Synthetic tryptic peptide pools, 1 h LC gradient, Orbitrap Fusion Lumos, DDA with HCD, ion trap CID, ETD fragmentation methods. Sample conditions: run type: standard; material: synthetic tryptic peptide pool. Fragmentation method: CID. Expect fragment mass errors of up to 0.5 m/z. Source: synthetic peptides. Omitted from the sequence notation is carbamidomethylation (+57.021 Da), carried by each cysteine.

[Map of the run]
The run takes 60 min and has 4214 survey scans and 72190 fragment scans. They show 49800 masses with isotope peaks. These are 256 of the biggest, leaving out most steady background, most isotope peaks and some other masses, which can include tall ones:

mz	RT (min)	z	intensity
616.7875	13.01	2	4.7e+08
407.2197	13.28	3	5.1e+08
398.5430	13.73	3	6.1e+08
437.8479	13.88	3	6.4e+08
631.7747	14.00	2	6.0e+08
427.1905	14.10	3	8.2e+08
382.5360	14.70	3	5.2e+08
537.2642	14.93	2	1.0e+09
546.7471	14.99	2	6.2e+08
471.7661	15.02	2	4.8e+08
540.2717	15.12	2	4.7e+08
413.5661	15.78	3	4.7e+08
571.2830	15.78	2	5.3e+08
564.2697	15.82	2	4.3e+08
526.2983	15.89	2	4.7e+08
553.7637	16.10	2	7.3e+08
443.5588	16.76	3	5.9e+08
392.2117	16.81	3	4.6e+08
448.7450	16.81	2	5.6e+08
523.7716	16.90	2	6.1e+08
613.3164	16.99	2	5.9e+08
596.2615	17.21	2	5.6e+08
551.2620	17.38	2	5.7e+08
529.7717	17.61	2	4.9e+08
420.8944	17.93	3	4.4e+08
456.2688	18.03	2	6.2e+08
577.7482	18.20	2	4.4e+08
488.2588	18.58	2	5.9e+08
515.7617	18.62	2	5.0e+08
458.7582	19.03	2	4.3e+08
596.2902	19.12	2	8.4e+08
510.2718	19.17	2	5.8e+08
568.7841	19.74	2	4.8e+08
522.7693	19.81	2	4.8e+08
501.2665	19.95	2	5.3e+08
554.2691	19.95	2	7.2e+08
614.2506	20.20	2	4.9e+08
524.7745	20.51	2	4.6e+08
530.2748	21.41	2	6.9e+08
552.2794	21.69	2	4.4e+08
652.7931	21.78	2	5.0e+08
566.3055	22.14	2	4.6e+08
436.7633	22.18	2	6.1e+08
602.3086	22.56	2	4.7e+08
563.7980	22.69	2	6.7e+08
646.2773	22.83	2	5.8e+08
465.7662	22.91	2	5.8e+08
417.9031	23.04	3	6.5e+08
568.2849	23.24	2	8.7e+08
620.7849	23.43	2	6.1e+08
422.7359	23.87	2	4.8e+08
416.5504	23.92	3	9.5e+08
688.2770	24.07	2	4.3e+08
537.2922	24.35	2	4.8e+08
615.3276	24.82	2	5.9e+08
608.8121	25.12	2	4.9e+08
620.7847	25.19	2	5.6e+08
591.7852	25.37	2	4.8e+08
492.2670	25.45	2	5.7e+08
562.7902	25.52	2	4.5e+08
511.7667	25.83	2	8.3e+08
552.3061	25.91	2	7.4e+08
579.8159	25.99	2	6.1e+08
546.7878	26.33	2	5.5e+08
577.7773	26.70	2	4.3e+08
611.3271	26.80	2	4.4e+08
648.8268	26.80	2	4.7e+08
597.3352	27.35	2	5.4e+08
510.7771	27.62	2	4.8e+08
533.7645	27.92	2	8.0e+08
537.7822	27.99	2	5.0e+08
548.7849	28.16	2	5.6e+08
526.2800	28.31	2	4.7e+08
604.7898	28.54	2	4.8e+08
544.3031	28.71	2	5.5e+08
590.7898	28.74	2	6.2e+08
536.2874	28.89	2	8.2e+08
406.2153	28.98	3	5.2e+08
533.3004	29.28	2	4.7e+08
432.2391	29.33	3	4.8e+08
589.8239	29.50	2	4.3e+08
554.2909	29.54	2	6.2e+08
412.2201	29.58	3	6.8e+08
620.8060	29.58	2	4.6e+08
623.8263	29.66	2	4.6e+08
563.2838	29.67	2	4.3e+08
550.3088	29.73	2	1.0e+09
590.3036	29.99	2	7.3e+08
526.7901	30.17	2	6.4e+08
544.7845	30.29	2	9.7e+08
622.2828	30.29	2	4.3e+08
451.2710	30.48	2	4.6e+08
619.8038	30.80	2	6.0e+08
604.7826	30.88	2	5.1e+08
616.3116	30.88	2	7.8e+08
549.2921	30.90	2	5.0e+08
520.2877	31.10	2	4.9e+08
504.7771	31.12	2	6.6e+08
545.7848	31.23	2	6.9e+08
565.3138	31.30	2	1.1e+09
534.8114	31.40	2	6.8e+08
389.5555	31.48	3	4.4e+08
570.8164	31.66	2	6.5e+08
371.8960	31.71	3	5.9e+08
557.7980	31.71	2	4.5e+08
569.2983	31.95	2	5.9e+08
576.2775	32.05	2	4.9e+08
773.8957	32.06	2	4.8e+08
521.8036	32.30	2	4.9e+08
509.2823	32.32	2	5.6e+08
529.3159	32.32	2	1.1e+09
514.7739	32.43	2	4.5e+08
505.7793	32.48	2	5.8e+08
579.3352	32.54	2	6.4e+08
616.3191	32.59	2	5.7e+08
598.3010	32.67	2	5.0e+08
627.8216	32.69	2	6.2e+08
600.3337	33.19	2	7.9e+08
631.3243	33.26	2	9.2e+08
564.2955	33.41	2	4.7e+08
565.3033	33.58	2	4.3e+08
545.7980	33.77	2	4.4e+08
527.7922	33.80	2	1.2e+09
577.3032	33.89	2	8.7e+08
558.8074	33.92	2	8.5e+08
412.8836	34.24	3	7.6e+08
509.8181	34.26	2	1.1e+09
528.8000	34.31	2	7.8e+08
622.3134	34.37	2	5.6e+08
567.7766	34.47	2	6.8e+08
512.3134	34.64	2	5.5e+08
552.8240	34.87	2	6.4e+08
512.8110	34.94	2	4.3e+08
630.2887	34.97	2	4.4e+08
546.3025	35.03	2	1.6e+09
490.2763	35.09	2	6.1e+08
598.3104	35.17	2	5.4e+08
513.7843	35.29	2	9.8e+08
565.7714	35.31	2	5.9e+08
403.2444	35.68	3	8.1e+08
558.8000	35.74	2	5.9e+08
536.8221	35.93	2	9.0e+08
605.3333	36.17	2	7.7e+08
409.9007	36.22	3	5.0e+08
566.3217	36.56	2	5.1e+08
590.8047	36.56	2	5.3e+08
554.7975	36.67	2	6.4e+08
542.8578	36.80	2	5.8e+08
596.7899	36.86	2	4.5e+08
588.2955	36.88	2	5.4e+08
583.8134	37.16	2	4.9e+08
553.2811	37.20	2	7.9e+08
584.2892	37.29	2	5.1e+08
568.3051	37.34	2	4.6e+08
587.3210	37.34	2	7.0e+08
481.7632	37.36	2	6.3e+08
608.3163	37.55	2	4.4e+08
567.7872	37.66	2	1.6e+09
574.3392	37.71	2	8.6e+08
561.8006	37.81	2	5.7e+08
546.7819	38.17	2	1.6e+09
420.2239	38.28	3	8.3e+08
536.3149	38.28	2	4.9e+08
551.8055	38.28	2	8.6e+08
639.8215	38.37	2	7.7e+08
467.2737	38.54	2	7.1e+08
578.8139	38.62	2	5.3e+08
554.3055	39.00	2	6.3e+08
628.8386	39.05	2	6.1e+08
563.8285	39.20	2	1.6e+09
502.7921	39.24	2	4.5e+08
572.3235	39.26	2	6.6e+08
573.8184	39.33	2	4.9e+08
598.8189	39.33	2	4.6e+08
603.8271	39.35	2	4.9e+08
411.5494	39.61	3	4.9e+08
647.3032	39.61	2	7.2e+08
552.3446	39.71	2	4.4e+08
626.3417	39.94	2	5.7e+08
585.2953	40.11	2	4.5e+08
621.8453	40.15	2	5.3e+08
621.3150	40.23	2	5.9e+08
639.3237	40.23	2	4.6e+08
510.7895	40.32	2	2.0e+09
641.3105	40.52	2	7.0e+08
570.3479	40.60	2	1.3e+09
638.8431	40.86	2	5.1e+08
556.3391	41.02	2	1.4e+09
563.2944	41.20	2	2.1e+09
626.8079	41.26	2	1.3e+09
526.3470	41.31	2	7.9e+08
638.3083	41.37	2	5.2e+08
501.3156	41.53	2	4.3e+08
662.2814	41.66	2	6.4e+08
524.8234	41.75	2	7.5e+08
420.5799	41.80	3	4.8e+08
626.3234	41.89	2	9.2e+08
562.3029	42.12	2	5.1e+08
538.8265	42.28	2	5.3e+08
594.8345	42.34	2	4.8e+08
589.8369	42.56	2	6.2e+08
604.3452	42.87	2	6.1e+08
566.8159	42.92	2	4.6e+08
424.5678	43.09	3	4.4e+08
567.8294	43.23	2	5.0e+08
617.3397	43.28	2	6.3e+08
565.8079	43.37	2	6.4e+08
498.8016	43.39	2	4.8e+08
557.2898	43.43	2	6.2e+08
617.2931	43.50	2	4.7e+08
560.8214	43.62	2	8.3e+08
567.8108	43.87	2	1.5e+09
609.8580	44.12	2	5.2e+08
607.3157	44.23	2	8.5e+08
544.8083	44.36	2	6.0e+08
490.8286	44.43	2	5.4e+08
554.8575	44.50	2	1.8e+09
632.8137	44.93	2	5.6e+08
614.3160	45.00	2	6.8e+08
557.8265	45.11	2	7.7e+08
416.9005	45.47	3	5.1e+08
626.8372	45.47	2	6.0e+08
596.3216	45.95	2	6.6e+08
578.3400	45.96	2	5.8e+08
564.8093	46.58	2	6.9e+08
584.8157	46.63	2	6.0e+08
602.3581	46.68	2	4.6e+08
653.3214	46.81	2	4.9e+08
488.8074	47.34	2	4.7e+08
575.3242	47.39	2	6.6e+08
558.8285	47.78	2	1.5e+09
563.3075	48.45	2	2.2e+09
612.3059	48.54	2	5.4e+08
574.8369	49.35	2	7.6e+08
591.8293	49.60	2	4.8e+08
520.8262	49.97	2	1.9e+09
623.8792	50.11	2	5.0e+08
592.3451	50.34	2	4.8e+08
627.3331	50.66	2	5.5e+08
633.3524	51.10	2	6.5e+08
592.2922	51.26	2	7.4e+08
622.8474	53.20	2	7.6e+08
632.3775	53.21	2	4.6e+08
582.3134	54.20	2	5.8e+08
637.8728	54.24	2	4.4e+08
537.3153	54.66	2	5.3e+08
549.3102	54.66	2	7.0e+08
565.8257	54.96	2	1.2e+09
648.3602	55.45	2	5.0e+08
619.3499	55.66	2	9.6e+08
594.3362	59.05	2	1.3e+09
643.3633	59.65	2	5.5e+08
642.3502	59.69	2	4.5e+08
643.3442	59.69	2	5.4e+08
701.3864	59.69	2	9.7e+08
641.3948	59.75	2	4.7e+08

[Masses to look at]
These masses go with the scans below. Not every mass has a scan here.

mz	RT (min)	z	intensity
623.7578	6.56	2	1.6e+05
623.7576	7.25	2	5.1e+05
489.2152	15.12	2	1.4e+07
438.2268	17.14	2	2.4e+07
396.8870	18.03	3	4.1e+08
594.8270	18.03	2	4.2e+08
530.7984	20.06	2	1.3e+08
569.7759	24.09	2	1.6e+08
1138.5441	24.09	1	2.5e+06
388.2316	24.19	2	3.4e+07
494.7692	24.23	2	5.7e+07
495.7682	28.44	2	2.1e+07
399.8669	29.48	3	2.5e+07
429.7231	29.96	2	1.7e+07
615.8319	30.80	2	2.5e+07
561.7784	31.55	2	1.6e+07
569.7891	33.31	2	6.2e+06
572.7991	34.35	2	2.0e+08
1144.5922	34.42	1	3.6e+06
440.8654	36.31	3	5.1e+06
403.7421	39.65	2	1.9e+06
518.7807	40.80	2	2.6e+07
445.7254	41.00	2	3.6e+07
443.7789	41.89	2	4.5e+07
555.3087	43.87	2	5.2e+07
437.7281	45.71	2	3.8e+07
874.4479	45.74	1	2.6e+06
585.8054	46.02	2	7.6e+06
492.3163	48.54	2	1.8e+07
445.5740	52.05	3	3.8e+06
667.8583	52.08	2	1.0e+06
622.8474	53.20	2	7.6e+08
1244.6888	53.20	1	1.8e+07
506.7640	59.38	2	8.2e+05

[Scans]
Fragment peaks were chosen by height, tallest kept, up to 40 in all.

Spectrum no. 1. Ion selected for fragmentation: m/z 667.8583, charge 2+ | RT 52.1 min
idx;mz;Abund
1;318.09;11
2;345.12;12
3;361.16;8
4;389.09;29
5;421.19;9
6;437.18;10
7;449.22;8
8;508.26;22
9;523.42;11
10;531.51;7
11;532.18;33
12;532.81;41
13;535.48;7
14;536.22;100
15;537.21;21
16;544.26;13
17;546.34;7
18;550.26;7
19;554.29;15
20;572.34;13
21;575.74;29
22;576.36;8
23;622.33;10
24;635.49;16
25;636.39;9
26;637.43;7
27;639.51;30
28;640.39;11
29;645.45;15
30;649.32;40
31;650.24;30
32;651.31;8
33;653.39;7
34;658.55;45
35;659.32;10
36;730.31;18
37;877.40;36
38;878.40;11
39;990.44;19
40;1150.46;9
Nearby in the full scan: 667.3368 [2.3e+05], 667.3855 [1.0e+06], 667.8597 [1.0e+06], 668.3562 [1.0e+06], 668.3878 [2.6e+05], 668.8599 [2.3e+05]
Interpretation: ALCIFWFHLK
Confidence in the match: 0.99
Annotation: 345.12 (b(3)+); 544.26 (y(4)+); 575.74 (y(8)++); 658.55 (p-H2O++); 730.31 (y(5)+); 877.40 (y(6)+); 878.40 (y(6)+ isotope); 990.44 (y(7)+); 1150.46 (y(8)+)

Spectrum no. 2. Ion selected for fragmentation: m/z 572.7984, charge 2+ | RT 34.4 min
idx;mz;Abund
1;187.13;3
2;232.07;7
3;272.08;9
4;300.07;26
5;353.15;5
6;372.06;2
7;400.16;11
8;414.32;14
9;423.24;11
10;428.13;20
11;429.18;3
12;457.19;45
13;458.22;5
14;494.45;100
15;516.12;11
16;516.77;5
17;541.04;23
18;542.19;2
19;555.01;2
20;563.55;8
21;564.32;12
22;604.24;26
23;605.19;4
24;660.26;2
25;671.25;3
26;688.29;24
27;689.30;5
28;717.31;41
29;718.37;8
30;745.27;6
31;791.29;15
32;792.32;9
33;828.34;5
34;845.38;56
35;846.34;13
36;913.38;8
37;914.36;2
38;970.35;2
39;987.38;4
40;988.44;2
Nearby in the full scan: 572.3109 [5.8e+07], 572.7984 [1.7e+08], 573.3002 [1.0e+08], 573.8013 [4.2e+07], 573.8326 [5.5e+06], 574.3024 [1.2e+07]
Interpretation: LWQLM(ox)GPAGR
Confidence in the match: 0.99
Annotation: 232.07 (y(2)+); 272.08 (a(2)+); 300.07 (b(2)+); 400.16 (y(4)+ or a(3)+); 423.24 (y(8)++); 428.13 (b(3)+); 429.18 (b(3)+ isotope); 457.19 (y(5)+); 458.22 (y(5)+ isotope); 516.12 (y(9)++); 563.55 (p-H2O++); 604.24 (y(6)+); 605.19 (y(6)+ isotope); 660.26 (a(5)+); 671.25 (b(5)-NH3+); 688.29 (b(5)+); 689.30 (b(5)+ isotope); 717.31 (y(7)+); 718.37 (y(7)+ isotope); 745.27 (b(6)+); 828.34 (y(8)-NH3+); 845.38 (y(8)+); 846.34 (y(8)+ isotope); 913.38 (b(8)+); 914.36 (b(8)+ isotope); 970.35 (b(9)+)

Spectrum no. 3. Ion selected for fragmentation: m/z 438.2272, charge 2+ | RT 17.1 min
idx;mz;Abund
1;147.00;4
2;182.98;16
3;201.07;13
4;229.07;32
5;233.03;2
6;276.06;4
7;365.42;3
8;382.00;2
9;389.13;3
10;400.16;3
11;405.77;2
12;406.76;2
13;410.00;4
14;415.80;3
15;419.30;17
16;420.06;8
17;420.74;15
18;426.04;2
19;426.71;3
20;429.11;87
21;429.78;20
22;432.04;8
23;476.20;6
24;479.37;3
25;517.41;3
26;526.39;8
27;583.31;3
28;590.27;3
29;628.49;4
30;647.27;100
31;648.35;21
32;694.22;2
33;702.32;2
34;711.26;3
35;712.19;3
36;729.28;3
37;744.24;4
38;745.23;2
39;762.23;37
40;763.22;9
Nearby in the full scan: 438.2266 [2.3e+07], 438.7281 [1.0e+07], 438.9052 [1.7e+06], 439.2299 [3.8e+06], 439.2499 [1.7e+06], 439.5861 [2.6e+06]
Interpretation: LDGNSLEK
Confidence in the match: 0.99
Annotation: 147.00 (y(1)+); 201.07 (a(2)+); 229.07 (b(2)+); 276.06 (y(2)+); 389.13 (y(3)+); 400.16 (b(4)+); 429.11 (p-H2O++); 476.20 (y(4)+); 583.31 (b(6)-NH3+); 590.27 (y(5)+); 647.27 (y(6)+); 648.35 (y(6)+ isotope); 711.26 (b(7)-H2O+); 729.28 (b(7)+); 744.24 (y(7)-H2O+); 762.23 (y(7)+); 763.22 (y(7)+ isotope)

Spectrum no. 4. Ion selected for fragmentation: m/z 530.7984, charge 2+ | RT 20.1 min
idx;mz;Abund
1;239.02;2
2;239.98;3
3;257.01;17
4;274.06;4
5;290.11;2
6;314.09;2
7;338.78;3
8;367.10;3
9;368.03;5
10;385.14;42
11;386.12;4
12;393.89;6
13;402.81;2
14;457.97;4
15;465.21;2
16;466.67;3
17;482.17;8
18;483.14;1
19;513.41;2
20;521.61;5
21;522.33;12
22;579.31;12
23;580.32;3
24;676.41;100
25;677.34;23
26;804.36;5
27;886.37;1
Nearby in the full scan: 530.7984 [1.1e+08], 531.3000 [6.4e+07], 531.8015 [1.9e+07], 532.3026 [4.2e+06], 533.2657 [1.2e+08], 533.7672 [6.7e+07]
Interpretation: AGQQPPPPLR
Confidence in the match: 0.99
Annotation: 239.02 (b(3)-H2O+); 239.98 (b(3)-NH3+); 257.01 (b(3)+); 290.11 (y(5)++); 338.78 (y(6)++); 385.14 (b(4)+ or y(3)+); 402.81 (y(7)++); 466.67 (y(8)++); 482.17 (y(4)+ or b(5)+); 579.31 (y(5)+ or b(6)+); 676.41 (y(6)+); 677.34 (y(6)+ isotope); 804.36 (y(7)+); 886.37 (b(9)+)

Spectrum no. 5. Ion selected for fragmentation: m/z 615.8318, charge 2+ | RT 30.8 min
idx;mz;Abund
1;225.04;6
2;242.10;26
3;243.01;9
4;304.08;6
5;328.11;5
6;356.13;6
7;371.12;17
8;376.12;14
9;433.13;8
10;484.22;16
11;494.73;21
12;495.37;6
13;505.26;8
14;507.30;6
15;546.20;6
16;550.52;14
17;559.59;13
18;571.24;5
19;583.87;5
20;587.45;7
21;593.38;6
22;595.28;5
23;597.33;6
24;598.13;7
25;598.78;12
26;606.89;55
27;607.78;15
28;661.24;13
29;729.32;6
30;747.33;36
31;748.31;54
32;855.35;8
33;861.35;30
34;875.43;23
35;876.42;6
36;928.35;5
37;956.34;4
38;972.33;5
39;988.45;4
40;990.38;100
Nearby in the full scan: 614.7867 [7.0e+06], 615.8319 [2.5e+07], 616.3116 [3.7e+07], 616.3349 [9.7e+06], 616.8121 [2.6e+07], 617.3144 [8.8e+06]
Interpretation: (ac)-AELKEIETQK
Confidence in the match: 0.85
Annotation: 225.04 (b(2)-H2O+); 243.01 (b(2)+); 328.11 (a(3)+); 356.13 (b(3)+); 376.12 (y(3)+); 484.22 (b(4)+); 494.73 (y(8)++); 505.26 (y(4)+); 559.59 (y(9)++); 595.28 (b(5)-H2O+); 606.89 (p-H2O++); 729.32 (y(6)-H2O+); 747.33 (y(6)+); 855.35 (b(7)+); 875.43 (y(7)+); 876.42 (y(7)+ isotope); 928.35 (a(8)+); 956.34 (b(8)+); 988.45 (y(8)+)

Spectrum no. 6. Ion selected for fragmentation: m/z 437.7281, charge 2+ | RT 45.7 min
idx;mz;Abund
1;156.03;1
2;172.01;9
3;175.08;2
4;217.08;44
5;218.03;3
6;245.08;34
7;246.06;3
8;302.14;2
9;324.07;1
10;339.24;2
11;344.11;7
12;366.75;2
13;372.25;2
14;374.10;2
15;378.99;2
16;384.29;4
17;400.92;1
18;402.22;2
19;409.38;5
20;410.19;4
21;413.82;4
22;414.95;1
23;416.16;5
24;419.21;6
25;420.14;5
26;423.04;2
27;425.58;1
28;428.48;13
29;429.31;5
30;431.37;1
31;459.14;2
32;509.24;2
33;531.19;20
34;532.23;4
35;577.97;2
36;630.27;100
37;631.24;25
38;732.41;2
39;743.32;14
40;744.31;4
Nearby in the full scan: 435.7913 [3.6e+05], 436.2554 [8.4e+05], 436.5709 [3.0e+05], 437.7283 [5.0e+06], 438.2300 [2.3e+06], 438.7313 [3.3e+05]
Interpretation: MLVDFLH
Confidence in the match: 0.98
Annotation: 156.03 (y(1)+); 217.08 (a(2)+); 245.08 (b(2)+); 344.11 (b(3)+); 416.16 (y(3)+); 428.48 (p-H2O++); 459.14 (b(4)+); 531.19 (y(4)+); 532.23 (y(4)+ isotope); 630.27 (y(5)+); 631.24 (y(5)+ isotope); 743.32 (y(6)+); 744.31 (y(6)+ isotope)

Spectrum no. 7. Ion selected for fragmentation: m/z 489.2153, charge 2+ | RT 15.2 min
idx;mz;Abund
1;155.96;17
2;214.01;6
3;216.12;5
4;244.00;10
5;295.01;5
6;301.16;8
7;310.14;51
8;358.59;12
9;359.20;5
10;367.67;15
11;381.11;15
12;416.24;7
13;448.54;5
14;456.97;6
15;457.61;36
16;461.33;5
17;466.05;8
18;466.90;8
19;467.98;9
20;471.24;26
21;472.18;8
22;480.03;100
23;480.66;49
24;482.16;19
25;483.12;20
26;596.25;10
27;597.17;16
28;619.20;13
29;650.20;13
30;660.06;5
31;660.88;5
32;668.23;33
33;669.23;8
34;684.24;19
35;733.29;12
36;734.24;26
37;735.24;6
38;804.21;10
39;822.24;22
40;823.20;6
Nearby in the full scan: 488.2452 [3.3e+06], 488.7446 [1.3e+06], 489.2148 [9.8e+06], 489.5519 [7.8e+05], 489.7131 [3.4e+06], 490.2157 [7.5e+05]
Interpretation: GWDHTAPGH
Confidence in the match: 0.99
Annotation: 155.96 (y(1)+); 216.12 (a(2)+); 244.00 (b(2)+); 301.16 (y(6)-H2O++); 310.14 (y(3)+); 358.59 (y(7)-H2O++); 359.20 (b(3)+); 367.67 (y(7)++); 381.11 (y(4)+); 480.03 (p-H2O++); 482.16 (y(5)+); 597.17 (b(5)+); 619.20 (y(6)+); 650.20 (b(6)-H2O+); 668.23 (b(6)+); 669.23 (b(6)+ isotope); 734.24 (y(7)+); 735.24 (y(7)+ isotope); 804.21 (b(8)-H2O+); 822.24 (b(8)+); 823.20 (b(8)+ isotope)

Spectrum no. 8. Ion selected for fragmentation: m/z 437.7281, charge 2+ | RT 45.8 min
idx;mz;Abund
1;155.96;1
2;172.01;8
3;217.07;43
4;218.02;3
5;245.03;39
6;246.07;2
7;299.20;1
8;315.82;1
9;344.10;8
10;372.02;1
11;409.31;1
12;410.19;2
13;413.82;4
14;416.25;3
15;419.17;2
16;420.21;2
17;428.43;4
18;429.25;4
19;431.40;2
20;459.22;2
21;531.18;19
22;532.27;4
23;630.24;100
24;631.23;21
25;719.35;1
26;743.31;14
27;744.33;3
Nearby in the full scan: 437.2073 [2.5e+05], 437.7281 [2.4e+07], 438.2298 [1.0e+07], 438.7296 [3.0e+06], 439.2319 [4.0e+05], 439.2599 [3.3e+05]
The same precursor as scan 6 and at about the same time. Recurring here: scan 6's b(2)+, b(3)+, y(1)+, y(3)+, y(4)+, y(5)+ and y(6)+.
Interpretation: MLVDFLH
Confidence in the match: 0.98
Annotation: 155.96 (y(1)+); 217.07 (a(2)+); 245.03 (b(2)+); 344.10 (b(3)+); 416.25 (y(3)+); 531.18 (y(4)+); 532.27 (y(4)+ isotope); 630.24 (y(5)+); 631.23 (y(5)+ isotope); 719.35 (b(6)+); 743.31 (y(6)+); 744.33 (y(6)+ isotope)

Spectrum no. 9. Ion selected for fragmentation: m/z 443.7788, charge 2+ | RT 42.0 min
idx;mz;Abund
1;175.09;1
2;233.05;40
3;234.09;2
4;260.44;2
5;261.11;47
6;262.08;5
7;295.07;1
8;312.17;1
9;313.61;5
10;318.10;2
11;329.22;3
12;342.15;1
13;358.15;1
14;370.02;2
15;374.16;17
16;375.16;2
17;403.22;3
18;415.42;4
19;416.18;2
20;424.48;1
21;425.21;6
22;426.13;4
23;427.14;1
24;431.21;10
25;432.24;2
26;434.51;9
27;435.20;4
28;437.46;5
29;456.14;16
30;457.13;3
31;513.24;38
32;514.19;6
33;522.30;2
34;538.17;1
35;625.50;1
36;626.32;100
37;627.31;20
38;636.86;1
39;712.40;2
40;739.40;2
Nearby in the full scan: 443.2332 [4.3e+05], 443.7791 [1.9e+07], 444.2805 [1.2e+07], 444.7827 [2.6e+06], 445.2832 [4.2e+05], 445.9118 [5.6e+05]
Interpretation: FLLGPALR
Confidence in the match: 0.99
Annotation: 175.09 (y(1)+); 233.05 (a(2)+); 261.11 (b(2)+); 313.61 (y(6)++); 374.16 (b(3)+); 375.16 (b(3)+ isotope); 403.22 (a(4)+); 431.21 (b(4)+); 432.24 (b(4)+ isotope); 434.51 (p-H2O++); 456.14 (y(4)+); 457.13 (y(4)+ isotope); 513.24 (y(5)+); 514.19 (y(5)+ isotope); 626.32 (y(6)+); 627.31 (y(6)+ isotope); 712.40 (b(7)+)

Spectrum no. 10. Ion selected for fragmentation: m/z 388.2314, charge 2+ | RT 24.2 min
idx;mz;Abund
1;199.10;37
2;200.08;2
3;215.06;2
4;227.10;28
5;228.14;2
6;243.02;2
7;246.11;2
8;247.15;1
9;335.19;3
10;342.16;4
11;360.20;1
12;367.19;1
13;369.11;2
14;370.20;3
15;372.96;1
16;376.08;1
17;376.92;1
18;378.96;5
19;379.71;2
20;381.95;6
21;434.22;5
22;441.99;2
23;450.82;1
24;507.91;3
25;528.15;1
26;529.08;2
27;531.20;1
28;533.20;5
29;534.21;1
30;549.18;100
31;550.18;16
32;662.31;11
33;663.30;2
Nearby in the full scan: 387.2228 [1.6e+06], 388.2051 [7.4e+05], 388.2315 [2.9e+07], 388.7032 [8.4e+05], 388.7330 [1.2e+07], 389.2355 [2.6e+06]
Interpretation: LLDVSTK
Confidence in the match: 0.95
Annotation: 199.10 (a(2)+); 227.10 (b(2)+); 335.19 (y(3)+); 342.16 (b(3)+); 434.22 (y(4)+); 549.18 (y(5)+); 550.18 (y(5)+ isotope); 662.31 (y(6)+); 663.30 (y(6)+ isotope)

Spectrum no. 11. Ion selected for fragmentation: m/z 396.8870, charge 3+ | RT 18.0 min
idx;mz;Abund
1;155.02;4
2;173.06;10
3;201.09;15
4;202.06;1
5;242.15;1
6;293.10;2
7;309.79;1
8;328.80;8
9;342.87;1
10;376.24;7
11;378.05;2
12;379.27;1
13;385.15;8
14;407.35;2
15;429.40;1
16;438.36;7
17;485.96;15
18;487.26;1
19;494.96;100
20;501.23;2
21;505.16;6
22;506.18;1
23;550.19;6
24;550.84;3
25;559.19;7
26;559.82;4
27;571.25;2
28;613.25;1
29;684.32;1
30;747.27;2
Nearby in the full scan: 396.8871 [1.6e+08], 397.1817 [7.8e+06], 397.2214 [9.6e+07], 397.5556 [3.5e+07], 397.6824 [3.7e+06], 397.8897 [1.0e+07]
Against scan 5, this peptide measures about 42.01 Da lighter. The peaks in common include scan 5's y(3)+, y(4)+, y(8)++ and y(9)++. Moved by the same mass: that scan's b(2)+ to 201.09.
Interpretation: AELKEIETQK
Confidence in the match: 0.99
Annotation: 173.06 (a(2)+); 201.09 (b(2)+); 376.24 (y(3)+); 438.36 (y(7)++); 485.96 (y(8)-H2O++); 494.96 (y(8)++); 505.16 (y(4)+); 506.18 (y(4)+ isotope); 550.19 (y(9)-H2O++); 559.19 (y(9)++); 571.25 (b(5)+); 684.32 (b(6)+)

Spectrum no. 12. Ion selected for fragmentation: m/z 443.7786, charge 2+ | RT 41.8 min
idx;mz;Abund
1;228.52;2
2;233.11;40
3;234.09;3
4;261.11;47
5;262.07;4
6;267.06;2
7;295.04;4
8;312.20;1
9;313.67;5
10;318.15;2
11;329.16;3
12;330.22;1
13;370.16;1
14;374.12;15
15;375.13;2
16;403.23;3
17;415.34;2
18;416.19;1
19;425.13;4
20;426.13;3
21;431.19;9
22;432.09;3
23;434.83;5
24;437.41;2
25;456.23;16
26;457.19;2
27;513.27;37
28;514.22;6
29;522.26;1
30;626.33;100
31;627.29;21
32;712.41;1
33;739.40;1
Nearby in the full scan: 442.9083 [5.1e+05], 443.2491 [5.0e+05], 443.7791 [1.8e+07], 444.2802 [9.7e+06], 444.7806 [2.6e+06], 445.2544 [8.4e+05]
Same precursor as scan 9 and at about the same time. Shared peaks include that scan's b(2)+, b(3)+, b(4)+, b(7)+, y(4)+, y(5)+, y(6)+ and y(6)++.
Interpretation: FLLGPALR
Confidence in the match: 0.99
Annotation: 233.11 (a(2)+); 261.11 (b(2)+); 313.67 (y(6)++); 374.12 (b(3)+); 375.13 (b(3)+ isotope); 403.23 (a(4)+); 431.19 (b(4)+); 432.09 (b(4)+ isotope); 434.83 (p-H2O++); 456.23 (y(4)+); 457.19 (y(4)+ isotope); 513.27 (y(5)+); 514.22 (y(5)+ isotope); 626.33 (y(6)+); 627.29 (y(6)+ isotope); 712.41 (b(7)+)

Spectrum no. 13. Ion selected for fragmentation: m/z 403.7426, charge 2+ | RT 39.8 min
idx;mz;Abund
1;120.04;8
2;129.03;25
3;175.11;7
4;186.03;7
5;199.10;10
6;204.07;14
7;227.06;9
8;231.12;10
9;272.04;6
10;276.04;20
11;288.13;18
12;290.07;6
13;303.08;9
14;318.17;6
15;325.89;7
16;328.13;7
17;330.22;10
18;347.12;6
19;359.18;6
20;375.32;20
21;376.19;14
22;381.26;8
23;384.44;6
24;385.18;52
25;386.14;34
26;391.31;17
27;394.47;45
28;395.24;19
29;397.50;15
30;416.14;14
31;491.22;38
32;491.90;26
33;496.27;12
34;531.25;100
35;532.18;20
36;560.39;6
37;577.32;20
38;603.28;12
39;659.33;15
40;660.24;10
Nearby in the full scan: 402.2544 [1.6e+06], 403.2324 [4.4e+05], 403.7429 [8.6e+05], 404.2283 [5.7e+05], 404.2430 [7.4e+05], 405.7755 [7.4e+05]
Interpretation: FKDLVGK
Confidence in the match: 0.99
Annotation: 129.03 (y(1)-H2O+); 186.03 (y(2)-H2O+); 204.07 (y(2)+); 276.04 (b(2)+); 303.08 (y(3)+); 330.22 (y(6)++); 394.47 (p-H2O++); 416.14 (y(4)+); 531.25 (y(5)+); 532.18 (y(5)+ isotope); 603.28 (b(5)+); 659.33 (y(6)+)

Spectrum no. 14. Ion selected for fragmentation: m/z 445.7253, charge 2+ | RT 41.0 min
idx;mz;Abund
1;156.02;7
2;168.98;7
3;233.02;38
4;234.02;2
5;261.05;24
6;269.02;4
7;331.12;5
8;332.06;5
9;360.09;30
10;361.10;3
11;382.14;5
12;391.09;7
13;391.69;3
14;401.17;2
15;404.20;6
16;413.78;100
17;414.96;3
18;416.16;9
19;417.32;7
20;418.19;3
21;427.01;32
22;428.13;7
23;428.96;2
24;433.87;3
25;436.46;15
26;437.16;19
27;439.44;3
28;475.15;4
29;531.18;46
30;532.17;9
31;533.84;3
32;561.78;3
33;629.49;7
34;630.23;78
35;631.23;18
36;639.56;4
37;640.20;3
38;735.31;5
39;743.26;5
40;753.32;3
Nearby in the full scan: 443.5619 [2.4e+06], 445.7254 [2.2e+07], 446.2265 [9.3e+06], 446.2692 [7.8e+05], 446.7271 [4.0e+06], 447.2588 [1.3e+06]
Relative to scan 6, the neutral mass is about 15.99 Da heavier. Shared peaks include scan 6's y(1)+, y(3)+, y(4)+, y(5)+ and y(6)+. Moved by the same mass: scan 6's b(2)+ to 261.05, b(3)+ to 360.09, b(4)+ to 475.15.
Interpretation: M(ox)LVDFLH
Confidence in the match: 0.99
Annotation: 156.02 (y(1)+); 233.02 (a(2)+); 261.05 (b(2)+); 269.02 (y(2)+); 332.06 (a(3)+); 360.09 (b(3)+); 361.10 (b(3)+ isotope); 416.16 (y(3)+); 436.46 (p-H2O++); 475.15 (b(4)+); 531.18 (y(4)+); 532.17 (y(4)+ isotope); 630.23 (y(5)+); 631.23 (y(5)+ isotope); 735.31 (b(6)+); 743.26 (y(6)+)

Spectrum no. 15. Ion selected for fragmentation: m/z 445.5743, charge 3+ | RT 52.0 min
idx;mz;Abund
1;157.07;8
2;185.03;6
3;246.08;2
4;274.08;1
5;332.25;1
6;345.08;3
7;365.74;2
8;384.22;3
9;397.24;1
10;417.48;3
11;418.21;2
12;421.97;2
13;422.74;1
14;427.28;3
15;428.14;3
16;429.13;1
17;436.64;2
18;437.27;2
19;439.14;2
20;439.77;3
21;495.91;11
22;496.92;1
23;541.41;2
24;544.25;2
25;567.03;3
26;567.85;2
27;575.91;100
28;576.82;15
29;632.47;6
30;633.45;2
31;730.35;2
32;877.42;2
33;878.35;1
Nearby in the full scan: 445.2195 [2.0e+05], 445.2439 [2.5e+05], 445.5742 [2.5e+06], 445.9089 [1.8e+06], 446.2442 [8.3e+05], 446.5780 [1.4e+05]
The same neutral mass as scan 1, in a different charge state and at about the same time. Recurring here: scan 1's b(3)+, y(5)+, y(6)+ and y(8)++.
Interpretation: ALCIFWFHLK
Confidence in the match: 0.99
Annotation: 157.07 (a(2)+); 185.03 (b(2)+); 345.08 (b(3)+); 384.22 (y(8)+++); 421.97 (y(9)+++); 495.91 (y(7)++); 575.91 (y(8)++); 632.47 (y(9)++); 730.35 (y(5)+); 877.42 (y(6)+)

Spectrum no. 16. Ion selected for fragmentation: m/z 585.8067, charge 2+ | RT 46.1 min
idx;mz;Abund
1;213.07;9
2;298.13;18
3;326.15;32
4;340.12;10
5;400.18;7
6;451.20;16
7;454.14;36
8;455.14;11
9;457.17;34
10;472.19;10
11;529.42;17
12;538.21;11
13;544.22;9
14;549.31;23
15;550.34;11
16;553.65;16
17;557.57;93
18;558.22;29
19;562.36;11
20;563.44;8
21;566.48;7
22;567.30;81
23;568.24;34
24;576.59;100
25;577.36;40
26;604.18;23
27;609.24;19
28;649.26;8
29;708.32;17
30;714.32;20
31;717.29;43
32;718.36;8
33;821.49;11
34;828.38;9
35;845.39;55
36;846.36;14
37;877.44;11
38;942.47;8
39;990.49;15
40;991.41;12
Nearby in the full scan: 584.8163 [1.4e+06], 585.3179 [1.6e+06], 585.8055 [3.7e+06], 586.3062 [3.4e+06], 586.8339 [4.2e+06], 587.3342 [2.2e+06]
Against scan 2, the neutral mass is about 26.02 Da heavier. Shared peaks include that scan's y(5)+, y(6)+, y(7)+ and y(8)+. Moved by the same mass: that scan's b(2)+ to 326.15, b(3)+ to 454.14, b(5)+ to 714.32.
Interpretation: (+26)-LWQLM(ox)GPAGR
Confidence in the match: 0.75
Annotation: 298.13 (a(2)+); 326.15 (b(2)+); 400.18 (y(4)+); 454.14 (b(3)+); 455.14 (b(3)+ isotope); 457.17 (y(5)+); 549.31 (b(4)-H2O+); 567.30 (b(4)+); 568.24 (b(4)+ isotope); 576.59 (p-H2O++); 604.18 (y(6)+); 714.32 (b(5)+); 717.29 (y(7)+); 718.36 (y(7)+ isotope); 828.38 (y(8)-NH3+); 845.39 (y(8)+); 846.36 (y(8)+ isotope)

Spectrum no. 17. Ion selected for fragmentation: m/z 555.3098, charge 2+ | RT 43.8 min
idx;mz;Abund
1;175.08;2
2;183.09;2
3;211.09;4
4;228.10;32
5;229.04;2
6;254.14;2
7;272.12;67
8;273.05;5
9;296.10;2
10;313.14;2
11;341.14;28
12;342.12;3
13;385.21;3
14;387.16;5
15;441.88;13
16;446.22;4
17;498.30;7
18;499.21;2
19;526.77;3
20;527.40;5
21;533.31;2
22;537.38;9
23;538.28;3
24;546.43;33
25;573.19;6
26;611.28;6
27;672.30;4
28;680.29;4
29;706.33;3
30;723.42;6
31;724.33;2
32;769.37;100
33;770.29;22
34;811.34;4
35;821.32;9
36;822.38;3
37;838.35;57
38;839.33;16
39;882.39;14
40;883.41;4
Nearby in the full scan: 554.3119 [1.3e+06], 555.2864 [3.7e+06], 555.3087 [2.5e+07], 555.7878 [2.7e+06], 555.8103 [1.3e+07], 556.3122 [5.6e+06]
Interpretation: LNLPVWDPR
Confidence in the match: 0.99
Annotation: 175.08 (y(1)+); 211.09 (b(2)-NH3+); 228.10 (b(2)+); 254.14 (y(2)-H2O+); 272.12 (y(2)+); 313.14 (a(3)+); 341.14 (b(3)+); 385.21 (y(6)++); 387.16 (y(3)+); 441.88 (y(7)++); 537.38 (b(5)+); 538.28 (b(5)+ isotope); 546.43 (p-H2O++); 573.19 (y(4)+); 672.30 (y(5)+); 706.33 (b(6)-NH3+); 723.42 (b(6)+); 724.33 (b(6)+ isotope); 769.37 (y(6)+); 770.29 (y(6)+ isotope); 821.32 (b(7)-NH3+); 822.38 (b(7)-NH3+ isotope); 838.35 (b(7)+); 839.33 (b(7)+ isotope); 882.39 (y(7)+); 883.41 (y(7)+ isotope)

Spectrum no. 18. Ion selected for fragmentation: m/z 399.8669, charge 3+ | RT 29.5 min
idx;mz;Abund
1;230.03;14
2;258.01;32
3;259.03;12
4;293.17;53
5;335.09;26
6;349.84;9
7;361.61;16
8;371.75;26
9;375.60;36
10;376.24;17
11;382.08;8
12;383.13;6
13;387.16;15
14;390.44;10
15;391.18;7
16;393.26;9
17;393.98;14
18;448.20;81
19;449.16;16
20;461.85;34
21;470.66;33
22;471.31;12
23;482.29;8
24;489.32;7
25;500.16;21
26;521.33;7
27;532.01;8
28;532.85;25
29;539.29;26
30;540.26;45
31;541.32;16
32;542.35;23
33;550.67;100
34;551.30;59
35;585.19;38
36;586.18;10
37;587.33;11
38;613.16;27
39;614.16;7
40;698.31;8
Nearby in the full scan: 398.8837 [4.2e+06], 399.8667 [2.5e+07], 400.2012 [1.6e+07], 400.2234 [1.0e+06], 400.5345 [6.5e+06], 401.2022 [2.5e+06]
Interpretation: PCELLHLCR
Confidence in the match: 0.99
Annotation: 230.03 (a(2)+); 258.01 (b(2)+); 293.17 (y(4)++); 335.09 (y(2)+); 349.84 (y(5)++); 375.60 (b(6)++); 387.16 (b(3)+); 393.98 (p-H2O+++); 448.20 (y(3)+); 449.16 (y(3)+ isotope); 470.66 (y(7)++); 500.16 (b(4)+); 550.67 (y(8)++); 585.19 (y(4)+); 586.18 (y(4)+ isotope); 613.16 (b(5)+); 614.16 (b(5)+ isotope); 698.31 (y(5)+)

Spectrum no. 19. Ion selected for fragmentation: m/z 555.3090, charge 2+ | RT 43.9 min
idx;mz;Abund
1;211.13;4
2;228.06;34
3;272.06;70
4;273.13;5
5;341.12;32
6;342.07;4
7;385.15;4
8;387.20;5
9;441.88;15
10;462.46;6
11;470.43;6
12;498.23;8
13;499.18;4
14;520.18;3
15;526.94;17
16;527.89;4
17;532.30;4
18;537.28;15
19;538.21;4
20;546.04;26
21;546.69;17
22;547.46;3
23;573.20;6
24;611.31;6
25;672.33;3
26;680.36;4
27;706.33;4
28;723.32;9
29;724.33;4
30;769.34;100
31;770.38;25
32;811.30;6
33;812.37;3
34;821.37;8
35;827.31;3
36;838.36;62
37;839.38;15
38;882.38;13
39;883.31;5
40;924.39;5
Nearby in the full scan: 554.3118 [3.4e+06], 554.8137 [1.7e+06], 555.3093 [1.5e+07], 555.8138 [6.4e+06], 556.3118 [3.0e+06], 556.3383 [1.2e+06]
The same precursor as scan 17 and at about the same time. The peaks in common include that scan's y(2)+, y(3)+, y(4)+, y(5)+, y(6)+, y(6)++, y(7)+ and y(7)++.
Interpretation: LNLPVWDPR
Confidence in the match: 0.99
Annotation: 211.13 (b(2)-NH3+); 228.06 (b(2)+); 272.06 (y(2)+); 341.12 (b(3)+); 385.15 (y(6)++); 387.20 (y(3)+); 441.88 (y(7)++); 520.18 (b(5)-NH3+); 537.28 (b(5)+); 538.21 (b(5)+ isotope); 546.04 (p-H2O++); 573.20 (y(4)+); 672.33 (y(5)+); 706.33 (b(6)-NH3+); 723.32 (b(6)+); 724.33 (b(6)+ isotope); 769.34 (y(6)+); 770.38 (y(6)+ isotope); 821.37 (b(7)-NH3+); 838.36 (b(7)+); 839.38 (b(7)+ isotope); 882.38 (y(7)+); 883.31 (y(7)+ isotope)

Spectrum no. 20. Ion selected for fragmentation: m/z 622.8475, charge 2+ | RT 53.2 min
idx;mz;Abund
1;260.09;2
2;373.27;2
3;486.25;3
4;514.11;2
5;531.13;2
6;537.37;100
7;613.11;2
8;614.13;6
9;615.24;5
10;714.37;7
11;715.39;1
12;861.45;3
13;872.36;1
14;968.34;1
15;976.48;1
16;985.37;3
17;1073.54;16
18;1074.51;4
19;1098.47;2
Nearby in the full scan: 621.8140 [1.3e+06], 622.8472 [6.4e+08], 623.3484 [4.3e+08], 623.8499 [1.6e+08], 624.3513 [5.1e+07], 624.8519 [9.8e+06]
Interpretation: GNPDFVELLLK
Confidence in the match: 0.99
Annotation: 260.09 (y(2)+); 373.27 (y(3)+); 486.25 (y(4)+); 514.11 (b(5)-NH3+); 531.13 (b(5)+); 537.37 (y(9)++); 714.37 (y(6)+); 715.39 (y(6)+ isotope); 861.45 (y(7)+); 872.36 (b(8)+); 968.34 (b(9)-NH3+); 985.37 (b(9)+); 1073.54 (y(9)+); 1074.51 (y(9)+ isotope); 1098.47 (b(10)+)

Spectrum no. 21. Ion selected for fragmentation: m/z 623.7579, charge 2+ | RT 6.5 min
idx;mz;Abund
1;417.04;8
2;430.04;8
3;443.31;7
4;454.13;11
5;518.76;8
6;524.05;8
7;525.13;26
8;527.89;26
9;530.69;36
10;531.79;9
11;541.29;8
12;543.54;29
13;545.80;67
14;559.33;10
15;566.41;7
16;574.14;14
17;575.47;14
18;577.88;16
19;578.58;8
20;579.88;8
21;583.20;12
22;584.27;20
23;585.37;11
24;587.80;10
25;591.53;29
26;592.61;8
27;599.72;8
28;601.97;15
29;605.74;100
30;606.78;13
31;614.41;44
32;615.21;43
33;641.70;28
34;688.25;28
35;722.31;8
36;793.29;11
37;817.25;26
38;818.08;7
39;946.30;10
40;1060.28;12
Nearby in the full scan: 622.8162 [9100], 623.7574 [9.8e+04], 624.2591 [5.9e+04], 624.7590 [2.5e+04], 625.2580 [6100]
Interpretation: VSNEEYACM(ox)K
Confidence in the match: 0.99
Annotation: 430.04 (b(4)+); 454.13 (y(3)+); 525.13 (y(4)+); 530.69 (y(8)++); 559.33 (b(5)+); 574.14 (y(9)++); 614.41 (p-H2O++); 688.25 (y(5)+); 722.31 (b(6)+); 793.29 (b(7)+); 817.25 (y(6)+); 818.08 (y(6)+ isotope); 946.30 (y(7)+); 1060.28 (y(8)+)

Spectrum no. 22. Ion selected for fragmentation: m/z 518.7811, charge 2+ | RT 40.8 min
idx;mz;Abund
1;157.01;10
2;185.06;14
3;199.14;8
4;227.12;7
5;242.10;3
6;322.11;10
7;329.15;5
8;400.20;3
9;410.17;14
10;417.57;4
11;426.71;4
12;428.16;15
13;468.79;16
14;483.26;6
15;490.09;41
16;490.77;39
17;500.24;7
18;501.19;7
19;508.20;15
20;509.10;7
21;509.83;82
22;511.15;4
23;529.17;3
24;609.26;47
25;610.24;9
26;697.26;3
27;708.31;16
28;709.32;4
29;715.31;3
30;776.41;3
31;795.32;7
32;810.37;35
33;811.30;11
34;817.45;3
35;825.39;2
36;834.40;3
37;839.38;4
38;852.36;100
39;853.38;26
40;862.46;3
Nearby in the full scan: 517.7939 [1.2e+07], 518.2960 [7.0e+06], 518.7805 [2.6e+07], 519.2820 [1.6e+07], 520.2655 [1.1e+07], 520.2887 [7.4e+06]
Interpretation: AIGSVTWFR
Confidence in the match: 0.99
Annotation: 157.01 (y(1)-H2O+ or a(2)+); 185.06 (b(2)+); 242.10 (b(3)+); 322.11 (y(2)+); 329.15 (b(4)+); 400.20 (a(5)+); 410.17 (b(5)-H2O+); 426.71 (y(7)++); 428.16 (b(5)+); 483.26 (y(8)++); 490.09 (y(3)-H2O+); 508.20 (y(3)+); 509.83 (p-H2O++); 511.15 (b(6)-H2O+); 529.17 (b(6)+); 609.26 (y(4)+); 610.24 (y(4)+ isotope); 697.26 (b(7)-H2O+); 708.31 (y(5)+); 709.32 (y(5)+ isotope); 715.31 (b(7)+); 795.32 (y(6)+); 852.36 (y(7)+); 853.38 (y(7)+ isotope); 862.46 (b(8)+)

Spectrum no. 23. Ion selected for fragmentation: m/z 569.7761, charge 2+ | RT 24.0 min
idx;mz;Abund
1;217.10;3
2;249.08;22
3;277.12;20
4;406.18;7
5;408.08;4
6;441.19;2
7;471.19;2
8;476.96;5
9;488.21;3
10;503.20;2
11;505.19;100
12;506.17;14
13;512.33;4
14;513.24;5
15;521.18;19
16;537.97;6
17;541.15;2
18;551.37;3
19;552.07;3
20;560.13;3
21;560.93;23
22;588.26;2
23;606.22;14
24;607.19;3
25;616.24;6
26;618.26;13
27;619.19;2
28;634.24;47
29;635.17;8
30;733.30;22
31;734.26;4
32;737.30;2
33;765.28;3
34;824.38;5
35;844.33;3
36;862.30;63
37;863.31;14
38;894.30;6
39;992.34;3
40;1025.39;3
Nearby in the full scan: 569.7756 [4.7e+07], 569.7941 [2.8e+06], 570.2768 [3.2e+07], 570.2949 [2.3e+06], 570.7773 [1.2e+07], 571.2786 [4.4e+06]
Interpretation: LYEDIPNM(ox)K
Confidence in the match: 0.99
Annotation: 249.08 (a(2)+); 277.12 (b(2)+); 406.18 (b(3)+); 408.08 (y(3)+); 488.21 (y(4)-NH3+); 503.20 (b(4)-H2O+); 505.19 (y(4)+); 506.17 (y(4)+ isotope); 513.24 (y(8)++); 521.18 (b(4)+); 560.93 (p-H2O++); 606.22 (a(5)+); 616.24 (b(5)-H2O+); 618.26 (y(5)+); 619.19 (y(5)+ isotope); 634.24 (b(5)+); 635.17 (b(5)+ isotope); 733.30 (y(6)+); 734.26 (y(6)+ isotope); 844.33 (y(7)-H2O+); 862.30 (y(7)+); 863.31 (y(7)+ isotope); 992.34 (b(8)+); 1025.39 (y(8)+)

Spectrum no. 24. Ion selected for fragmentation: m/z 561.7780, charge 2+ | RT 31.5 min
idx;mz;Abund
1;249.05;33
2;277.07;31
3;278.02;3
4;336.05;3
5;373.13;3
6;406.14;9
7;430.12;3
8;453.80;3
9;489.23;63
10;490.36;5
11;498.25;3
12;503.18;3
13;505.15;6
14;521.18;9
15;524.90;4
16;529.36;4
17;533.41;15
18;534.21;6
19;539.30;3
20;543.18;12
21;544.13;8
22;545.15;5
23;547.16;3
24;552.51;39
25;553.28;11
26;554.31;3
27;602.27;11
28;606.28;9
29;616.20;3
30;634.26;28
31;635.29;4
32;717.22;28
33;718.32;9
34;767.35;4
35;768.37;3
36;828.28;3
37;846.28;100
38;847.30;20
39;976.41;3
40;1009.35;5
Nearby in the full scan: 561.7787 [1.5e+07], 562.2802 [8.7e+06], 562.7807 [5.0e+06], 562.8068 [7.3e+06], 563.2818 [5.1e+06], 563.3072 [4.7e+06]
Compared with scan 23, the neutral mass is about 16.00 Da lighter. The peaks in common include that scan's b(2)+, b(3)+, b(4)+ and b(5)+. Moved by the same mass: scan 23's b(8)+ to 976.41, y(4)+ to 489.23, y(5)+ to 602.27, y(6)+ to 717.22, y(7)+ to 846.28.
Interpretation: LYEDIPNMK
Confidence in the match: 0.99
Annotation: 249.05 (a(2)+); 277.07 (b(2)+); 406.14 (b(3)+); 489.23 (y(4)+); 490.36 (y(4)+ isotope); 503.18 (b(4)-H2O+); 505.15 (y(8)++); 521.18 (b(4)+); 552.51 (p-H2O++); 602.27 (y(5)+); 606.28 (a(5)+); 616.20 (b(5)-H2O+); 634.26 (b(5)+); 635.29 (b(5)+ isotope); 717.22 (y(6)+); 718.32 (y(6)+ isotope); 846.28 (y(7)+); 847.30 (y(7)+ isotope); 976.41 (b(8)+); 1009.35 (y(8)+)

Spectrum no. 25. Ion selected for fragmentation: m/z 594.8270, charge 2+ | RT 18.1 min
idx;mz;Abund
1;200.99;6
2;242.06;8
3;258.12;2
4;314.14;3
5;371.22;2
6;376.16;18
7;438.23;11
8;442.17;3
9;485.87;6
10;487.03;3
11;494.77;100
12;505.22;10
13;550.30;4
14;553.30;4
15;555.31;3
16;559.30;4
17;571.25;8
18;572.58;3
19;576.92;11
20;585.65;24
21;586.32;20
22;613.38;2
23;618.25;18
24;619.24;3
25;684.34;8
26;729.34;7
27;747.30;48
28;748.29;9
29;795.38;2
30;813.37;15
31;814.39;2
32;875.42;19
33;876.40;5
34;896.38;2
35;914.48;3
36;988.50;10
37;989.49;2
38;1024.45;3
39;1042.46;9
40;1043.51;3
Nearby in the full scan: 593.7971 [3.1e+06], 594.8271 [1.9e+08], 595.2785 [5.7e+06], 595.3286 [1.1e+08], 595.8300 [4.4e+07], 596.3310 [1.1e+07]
Same neutral mass as scan 11, at another charge and at about the same time. The peaks in common include that scan's b(2)+, b(5)+, b(6)+, y(3)+, y(4)+, y(7)++, y(8)++ and y(9)++.
Interpretation: AELKEIETQK
Confidence in the match: 0.99
Annotation: 200.99 (b(2)+); 258.12 (y(2)-NH3+); 314.14 (b(3)+); 376.16 (y(3)+); 438.23 (y(7)++); 442.17 (b(4)+); 494.77 (y(8)++); 505.22 (y(4)+); 553.30 (b(5)-H2O+); 559.30 (y(9)++); 571.25 (b(5)+); 585.65 (p-H2O++); 618.25 (y(5)+); 619.24 (y(5)+ isotope); 684.34 (b(6)+); 729.34 (y(6)-H2O+); 747.30 (y(6)+); 748.29 (y(6)+ isotope); 795.38 (b(7)-H2O+); 813.37 (b(7)+); 814.39 (b(7)+ isotope); 875.42 (y(7)+); 876.40 (y(7)+ isotope); 896.38 (b(8)-H2O+); 914.48 (b(8)+); 988.50 (y(8)+); 989.49 (y(8)+ isotope); 1024.45 (b(9)-H2O+); 1042.46 (b(9)+); 1043.51 (b(9)+ isotope)

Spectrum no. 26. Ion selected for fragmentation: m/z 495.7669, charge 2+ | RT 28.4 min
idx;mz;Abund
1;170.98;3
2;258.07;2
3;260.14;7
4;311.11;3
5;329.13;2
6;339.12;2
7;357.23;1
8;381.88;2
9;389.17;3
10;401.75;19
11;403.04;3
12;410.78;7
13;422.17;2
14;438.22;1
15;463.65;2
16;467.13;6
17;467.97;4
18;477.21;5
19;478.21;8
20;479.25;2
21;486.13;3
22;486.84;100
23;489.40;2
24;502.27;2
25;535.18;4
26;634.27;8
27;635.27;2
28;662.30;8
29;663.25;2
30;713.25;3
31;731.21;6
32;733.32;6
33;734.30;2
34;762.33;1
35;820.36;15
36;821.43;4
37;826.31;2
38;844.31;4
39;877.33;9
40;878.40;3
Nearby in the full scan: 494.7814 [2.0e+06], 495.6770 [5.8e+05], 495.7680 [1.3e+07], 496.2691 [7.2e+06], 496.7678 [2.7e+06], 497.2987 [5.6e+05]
Interpretation: LGSACIEIK
Confidence in the match: 0.99
Annotation: 170.98 (b(2)+); 258.07 (b(3)+); 260.14 (y(2)+); 311.11 (b(4)-H2O+); 329.13 (b(4)+); 389.17 (y(3)+); 401.75 (y(7)-H2O++); 410.78 (y(7)++); 486.84 (p-H2O++); 502.27 (y(4)+); 662.30 (y(5)+); 663.25 (y(5)+ isotope); 713.25 (b(7)-H2O+); 731.21 (b(7)+); 733.32 (y(6)+); 734.30 (y(6)+ isotope); 820.36 (y(7)+); 821.43 (y(7)+ isotope); 826.31 (b(8)-H2O+); 844.31 (b(8)+); 877.33 (y(8)+); 878.40 (y(8)+ isotope)

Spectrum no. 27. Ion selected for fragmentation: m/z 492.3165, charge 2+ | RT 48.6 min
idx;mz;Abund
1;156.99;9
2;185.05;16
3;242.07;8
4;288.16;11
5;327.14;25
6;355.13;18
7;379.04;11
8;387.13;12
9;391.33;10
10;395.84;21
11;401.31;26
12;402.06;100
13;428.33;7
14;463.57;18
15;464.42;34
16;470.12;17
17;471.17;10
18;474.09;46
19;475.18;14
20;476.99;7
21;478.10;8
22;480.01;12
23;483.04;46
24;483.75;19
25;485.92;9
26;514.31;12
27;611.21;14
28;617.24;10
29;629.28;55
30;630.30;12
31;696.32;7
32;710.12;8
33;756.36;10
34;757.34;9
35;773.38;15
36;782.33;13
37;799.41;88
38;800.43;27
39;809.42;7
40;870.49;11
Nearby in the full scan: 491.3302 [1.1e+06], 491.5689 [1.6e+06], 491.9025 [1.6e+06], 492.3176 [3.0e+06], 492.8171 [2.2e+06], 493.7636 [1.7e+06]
Interpretation: LAGIDLILR
Confidence in the match: 0.99
Annotation: 156.99 (a(2)+ or y(1)-H2O+); 185.05 (b(2)+); 242.07 (b(3)+); 288.16 (y(2)+); 327.14 (a(4)+); 355.13 (b(4)+); 401.31 (y(3)+); 470.12 (b(5)+); 483.04 (p-H2O++); 514.31 (y(4)+); 629.28 (y(5)+); 630.30 (y(5)+ isotope); 696.32 (b(7)+); 799.41 (y(7)+); 800.43 (y(7)+ isotope); 809.42 (b(8)+); 870.49 (y(8)+)

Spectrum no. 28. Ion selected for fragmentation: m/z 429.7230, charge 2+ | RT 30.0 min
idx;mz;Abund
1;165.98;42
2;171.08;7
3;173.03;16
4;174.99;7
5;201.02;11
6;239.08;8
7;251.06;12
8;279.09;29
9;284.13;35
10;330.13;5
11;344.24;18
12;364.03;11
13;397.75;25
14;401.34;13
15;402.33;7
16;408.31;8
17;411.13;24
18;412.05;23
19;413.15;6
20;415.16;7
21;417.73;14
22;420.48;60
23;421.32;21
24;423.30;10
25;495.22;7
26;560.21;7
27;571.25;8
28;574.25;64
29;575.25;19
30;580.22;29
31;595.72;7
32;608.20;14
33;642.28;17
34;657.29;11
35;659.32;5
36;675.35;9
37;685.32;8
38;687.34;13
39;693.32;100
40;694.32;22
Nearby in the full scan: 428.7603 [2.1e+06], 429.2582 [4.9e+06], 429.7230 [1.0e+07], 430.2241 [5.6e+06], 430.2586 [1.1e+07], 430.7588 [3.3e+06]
Interpretation: IHLSELM(ox)
Confidence in the match: 0.98
Annotation: 165.98 (y(1)+); 251.06 (b(2)+); 279.09 (y(2)+); 364.03 (b(3)+ or y(6)-H2O++); 420.48 (p-H2O++); 495.22 (y(4)+); 580.22 (b(5)+); 608.20 (y(5)+); 675.35 (b(6)-H2O+); 693.32 (b(6)+); 694.32 (b(6)+ isotope)

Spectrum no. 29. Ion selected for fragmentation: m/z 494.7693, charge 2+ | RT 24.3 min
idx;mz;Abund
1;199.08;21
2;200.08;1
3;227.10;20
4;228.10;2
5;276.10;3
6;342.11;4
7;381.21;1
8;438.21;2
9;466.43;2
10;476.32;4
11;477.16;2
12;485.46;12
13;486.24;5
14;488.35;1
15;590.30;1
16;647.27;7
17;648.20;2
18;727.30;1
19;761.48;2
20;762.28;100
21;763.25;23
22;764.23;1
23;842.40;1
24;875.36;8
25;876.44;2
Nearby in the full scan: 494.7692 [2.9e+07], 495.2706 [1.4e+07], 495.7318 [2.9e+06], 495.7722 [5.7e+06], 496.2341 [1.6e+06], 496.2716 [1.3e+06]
Relative to scan 3, this peptide measures about 113.08 Da heavier. Recurring here: that scan's y(2)+, y(4)+, y(6)+ and y(7)+. Shifted by that mass: that scan's b(2)+ to 342.11 (b(3)+ here), b(7)+ to 842.40 (b(8)+ here).
Interpretation: ILDGNSLEK
Confidence in the match: 0.99
Annotation: 199.08 (a(2)+); 227.10 (b(2)+); 276.10 (y(2)+); 342.11 (b(3)+); 476.32 (y(4)+); 485.46 (p-H2O++); 647.27 (y(6)+); 648.20 (y(6)+ isotope); 762.28 (y(7)+); 763.25 (y(7)+ isotope); 842.40 (b(8)+); 875.36 (y(8)+); 876.44 (y(8)+ isotope)

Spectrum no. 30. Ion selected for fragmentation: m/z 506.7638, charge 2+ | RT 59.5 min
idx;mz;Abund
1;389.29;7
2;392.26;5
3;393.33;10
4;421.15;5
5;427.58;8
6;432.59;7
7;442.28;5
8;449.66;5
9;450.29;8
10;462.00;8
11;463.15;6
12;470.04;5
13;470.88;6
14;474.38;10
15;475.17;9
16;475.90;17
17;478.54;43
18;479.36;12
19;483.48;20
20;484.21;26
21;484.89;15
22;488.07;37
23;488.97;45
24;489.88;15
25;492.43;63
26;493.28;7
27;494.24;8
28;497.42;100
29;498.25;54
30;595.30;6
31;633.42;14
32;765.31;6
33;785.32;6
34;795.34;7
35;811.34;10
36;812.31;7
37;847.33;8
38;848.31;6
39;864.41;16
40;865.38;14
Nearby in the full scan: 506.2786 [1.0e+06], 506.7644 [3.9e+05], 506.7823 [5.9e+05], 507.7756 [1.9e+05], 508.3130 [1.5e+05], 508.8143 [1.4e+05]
Interpretation: unidentified

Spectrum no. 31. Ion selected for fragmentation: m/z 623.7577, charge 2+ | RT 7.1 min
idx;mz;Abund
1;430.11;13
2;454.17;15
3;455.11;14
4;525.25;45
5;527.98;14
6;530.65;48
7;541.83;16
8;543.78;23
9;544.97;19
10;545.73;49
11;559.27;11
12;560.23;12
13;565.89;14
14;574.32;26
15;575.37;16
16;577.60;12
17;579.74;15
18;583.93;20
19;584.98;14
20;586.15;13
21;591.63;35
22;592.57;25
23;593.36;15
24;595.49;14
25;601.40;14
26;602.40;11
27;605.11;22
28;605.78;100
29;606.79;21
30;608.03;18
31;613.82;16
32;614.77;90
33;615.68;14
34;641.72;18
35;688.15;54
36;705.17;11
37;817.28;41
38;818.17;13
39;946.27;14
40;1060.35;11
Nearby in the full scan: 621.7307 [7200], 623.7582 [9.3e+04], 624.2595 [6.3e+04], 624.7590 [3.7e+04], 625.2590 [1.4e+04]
Same precursor as scan 21. Recurring here: scan 21's y(3)+, y(4)+, y(5)+, y(6)+, y(7)+, y(8)+, y(8)++ and y(9)++.
Interpretation: VSNEEYACM(ox)K
Confidence in the match: 0.99
Annotation: 430.11 (b(4)+); 454.17 (y(3)+); 525.25 (y(4)+); 530.65 (y(8)++); 559.27 (b(5)+); 574.32 (y(9)++); 614.77 (p-H2O++); 688.15 (y(5)+); 705.17 (b(6)-NH3+); 817.28 (y(6)+); 818.17 (y(6)+ isotope); 946.27 (y(7)+); 1060.35 (y(8)+)

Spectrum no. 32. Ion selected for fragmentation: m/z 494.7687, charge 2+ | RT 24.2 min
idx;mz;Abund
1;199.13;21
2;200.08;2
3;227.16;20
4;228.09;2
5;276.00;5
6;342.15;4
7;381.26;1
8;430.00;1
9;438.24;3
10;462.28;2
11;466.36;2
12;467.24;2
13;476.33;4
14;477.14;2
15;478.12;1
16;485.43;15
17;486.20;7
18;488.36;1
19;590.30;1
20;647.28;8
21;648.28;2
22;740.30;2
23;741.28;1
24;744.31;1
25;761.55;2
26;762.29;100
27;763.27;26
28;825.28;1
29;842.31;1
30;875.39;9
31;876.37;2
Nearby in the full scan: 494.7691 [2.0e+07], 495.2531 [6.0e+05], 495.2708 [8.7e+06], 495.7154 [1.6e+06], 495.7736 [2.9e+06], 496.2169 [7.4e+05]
Same precursor as scan 29 and at about the same time. Recurring here: that scan's b(2)+, b(3)+, y(2)+, y(4)+, y(6)+, y(7)+ and y(8)+.
Interpretation: ILDGNSLEK
Confidence in the match: 0.99
Annotation: 199.13 (a(2)+); 227.16 (b(2)+); 276.00 (y(2)+); 342.15 (b(3)+); 438.24 (y(8)++); 476.33 (y(4)+); 485.43 (p-H2O++); 647.28 (y(6)+); 648.28 (y(6)+ isotope); 762.29 (y(7)+); 763.27 (y(7)+ isotope); 875.39 (y(8)+); 876.37 (y(8)+ isotope)

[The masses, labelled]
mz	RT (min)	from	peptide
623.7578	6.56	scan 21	VSNEEYACM(ox)K
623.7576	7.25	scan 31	VSNEEYACM(ox)K
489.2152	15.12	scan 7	GWDHTAPGH
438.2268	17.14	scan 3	LDGNSLEK
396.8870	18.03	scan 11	AELKEIETQK
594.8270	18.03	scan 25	AELKEIETQK
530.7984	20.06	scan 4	AGQQPPPPLR
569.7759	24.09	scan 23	LYEDIPNM(ox)K
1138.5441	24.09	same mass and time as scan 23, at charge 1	LYEDIPNM(ox)K
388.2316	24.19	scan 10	LLDVSTK
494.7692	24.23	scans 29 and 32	ILDGNSLEK
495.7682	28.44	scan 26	LGSACIEIK
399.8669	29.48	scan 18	PCELLHLCR
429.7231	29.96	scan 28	IHLSELM(ox)
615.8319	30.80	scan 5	(ac)-AELKEIETQK
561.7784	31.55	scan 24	LYEDIPNMK
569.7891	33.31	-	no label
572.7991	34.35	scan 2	LWQLM(ox)GPAGR
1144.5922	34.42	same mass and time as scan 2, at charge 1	LWQLM(ox)GPAGR
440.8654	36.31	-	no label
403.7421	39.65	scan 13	FKDLVGK
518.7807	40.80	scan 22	AIGSVTWFR
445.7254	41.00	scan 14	M(ox)LVDFLH
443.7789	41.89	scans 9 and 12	FLLGPALR
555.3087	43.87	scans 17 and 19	LNLPVWDPR
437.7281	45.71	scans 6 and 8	MLVDFLH
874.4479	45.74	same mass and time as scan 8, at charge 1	MLVDFLH
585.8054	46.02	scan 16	(+26)-LWQLM(ox)GPAGR (uncertain)
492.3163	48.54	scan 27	LAGIDLILR
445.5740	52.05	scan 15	ALCIFWFHLK
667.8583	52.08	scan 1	ALCIFWFHLK
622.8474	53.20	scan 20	GNPDFVELLLK
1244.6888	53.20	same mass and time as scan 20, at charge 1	GNPDFVELLLK
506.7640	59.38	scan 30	no label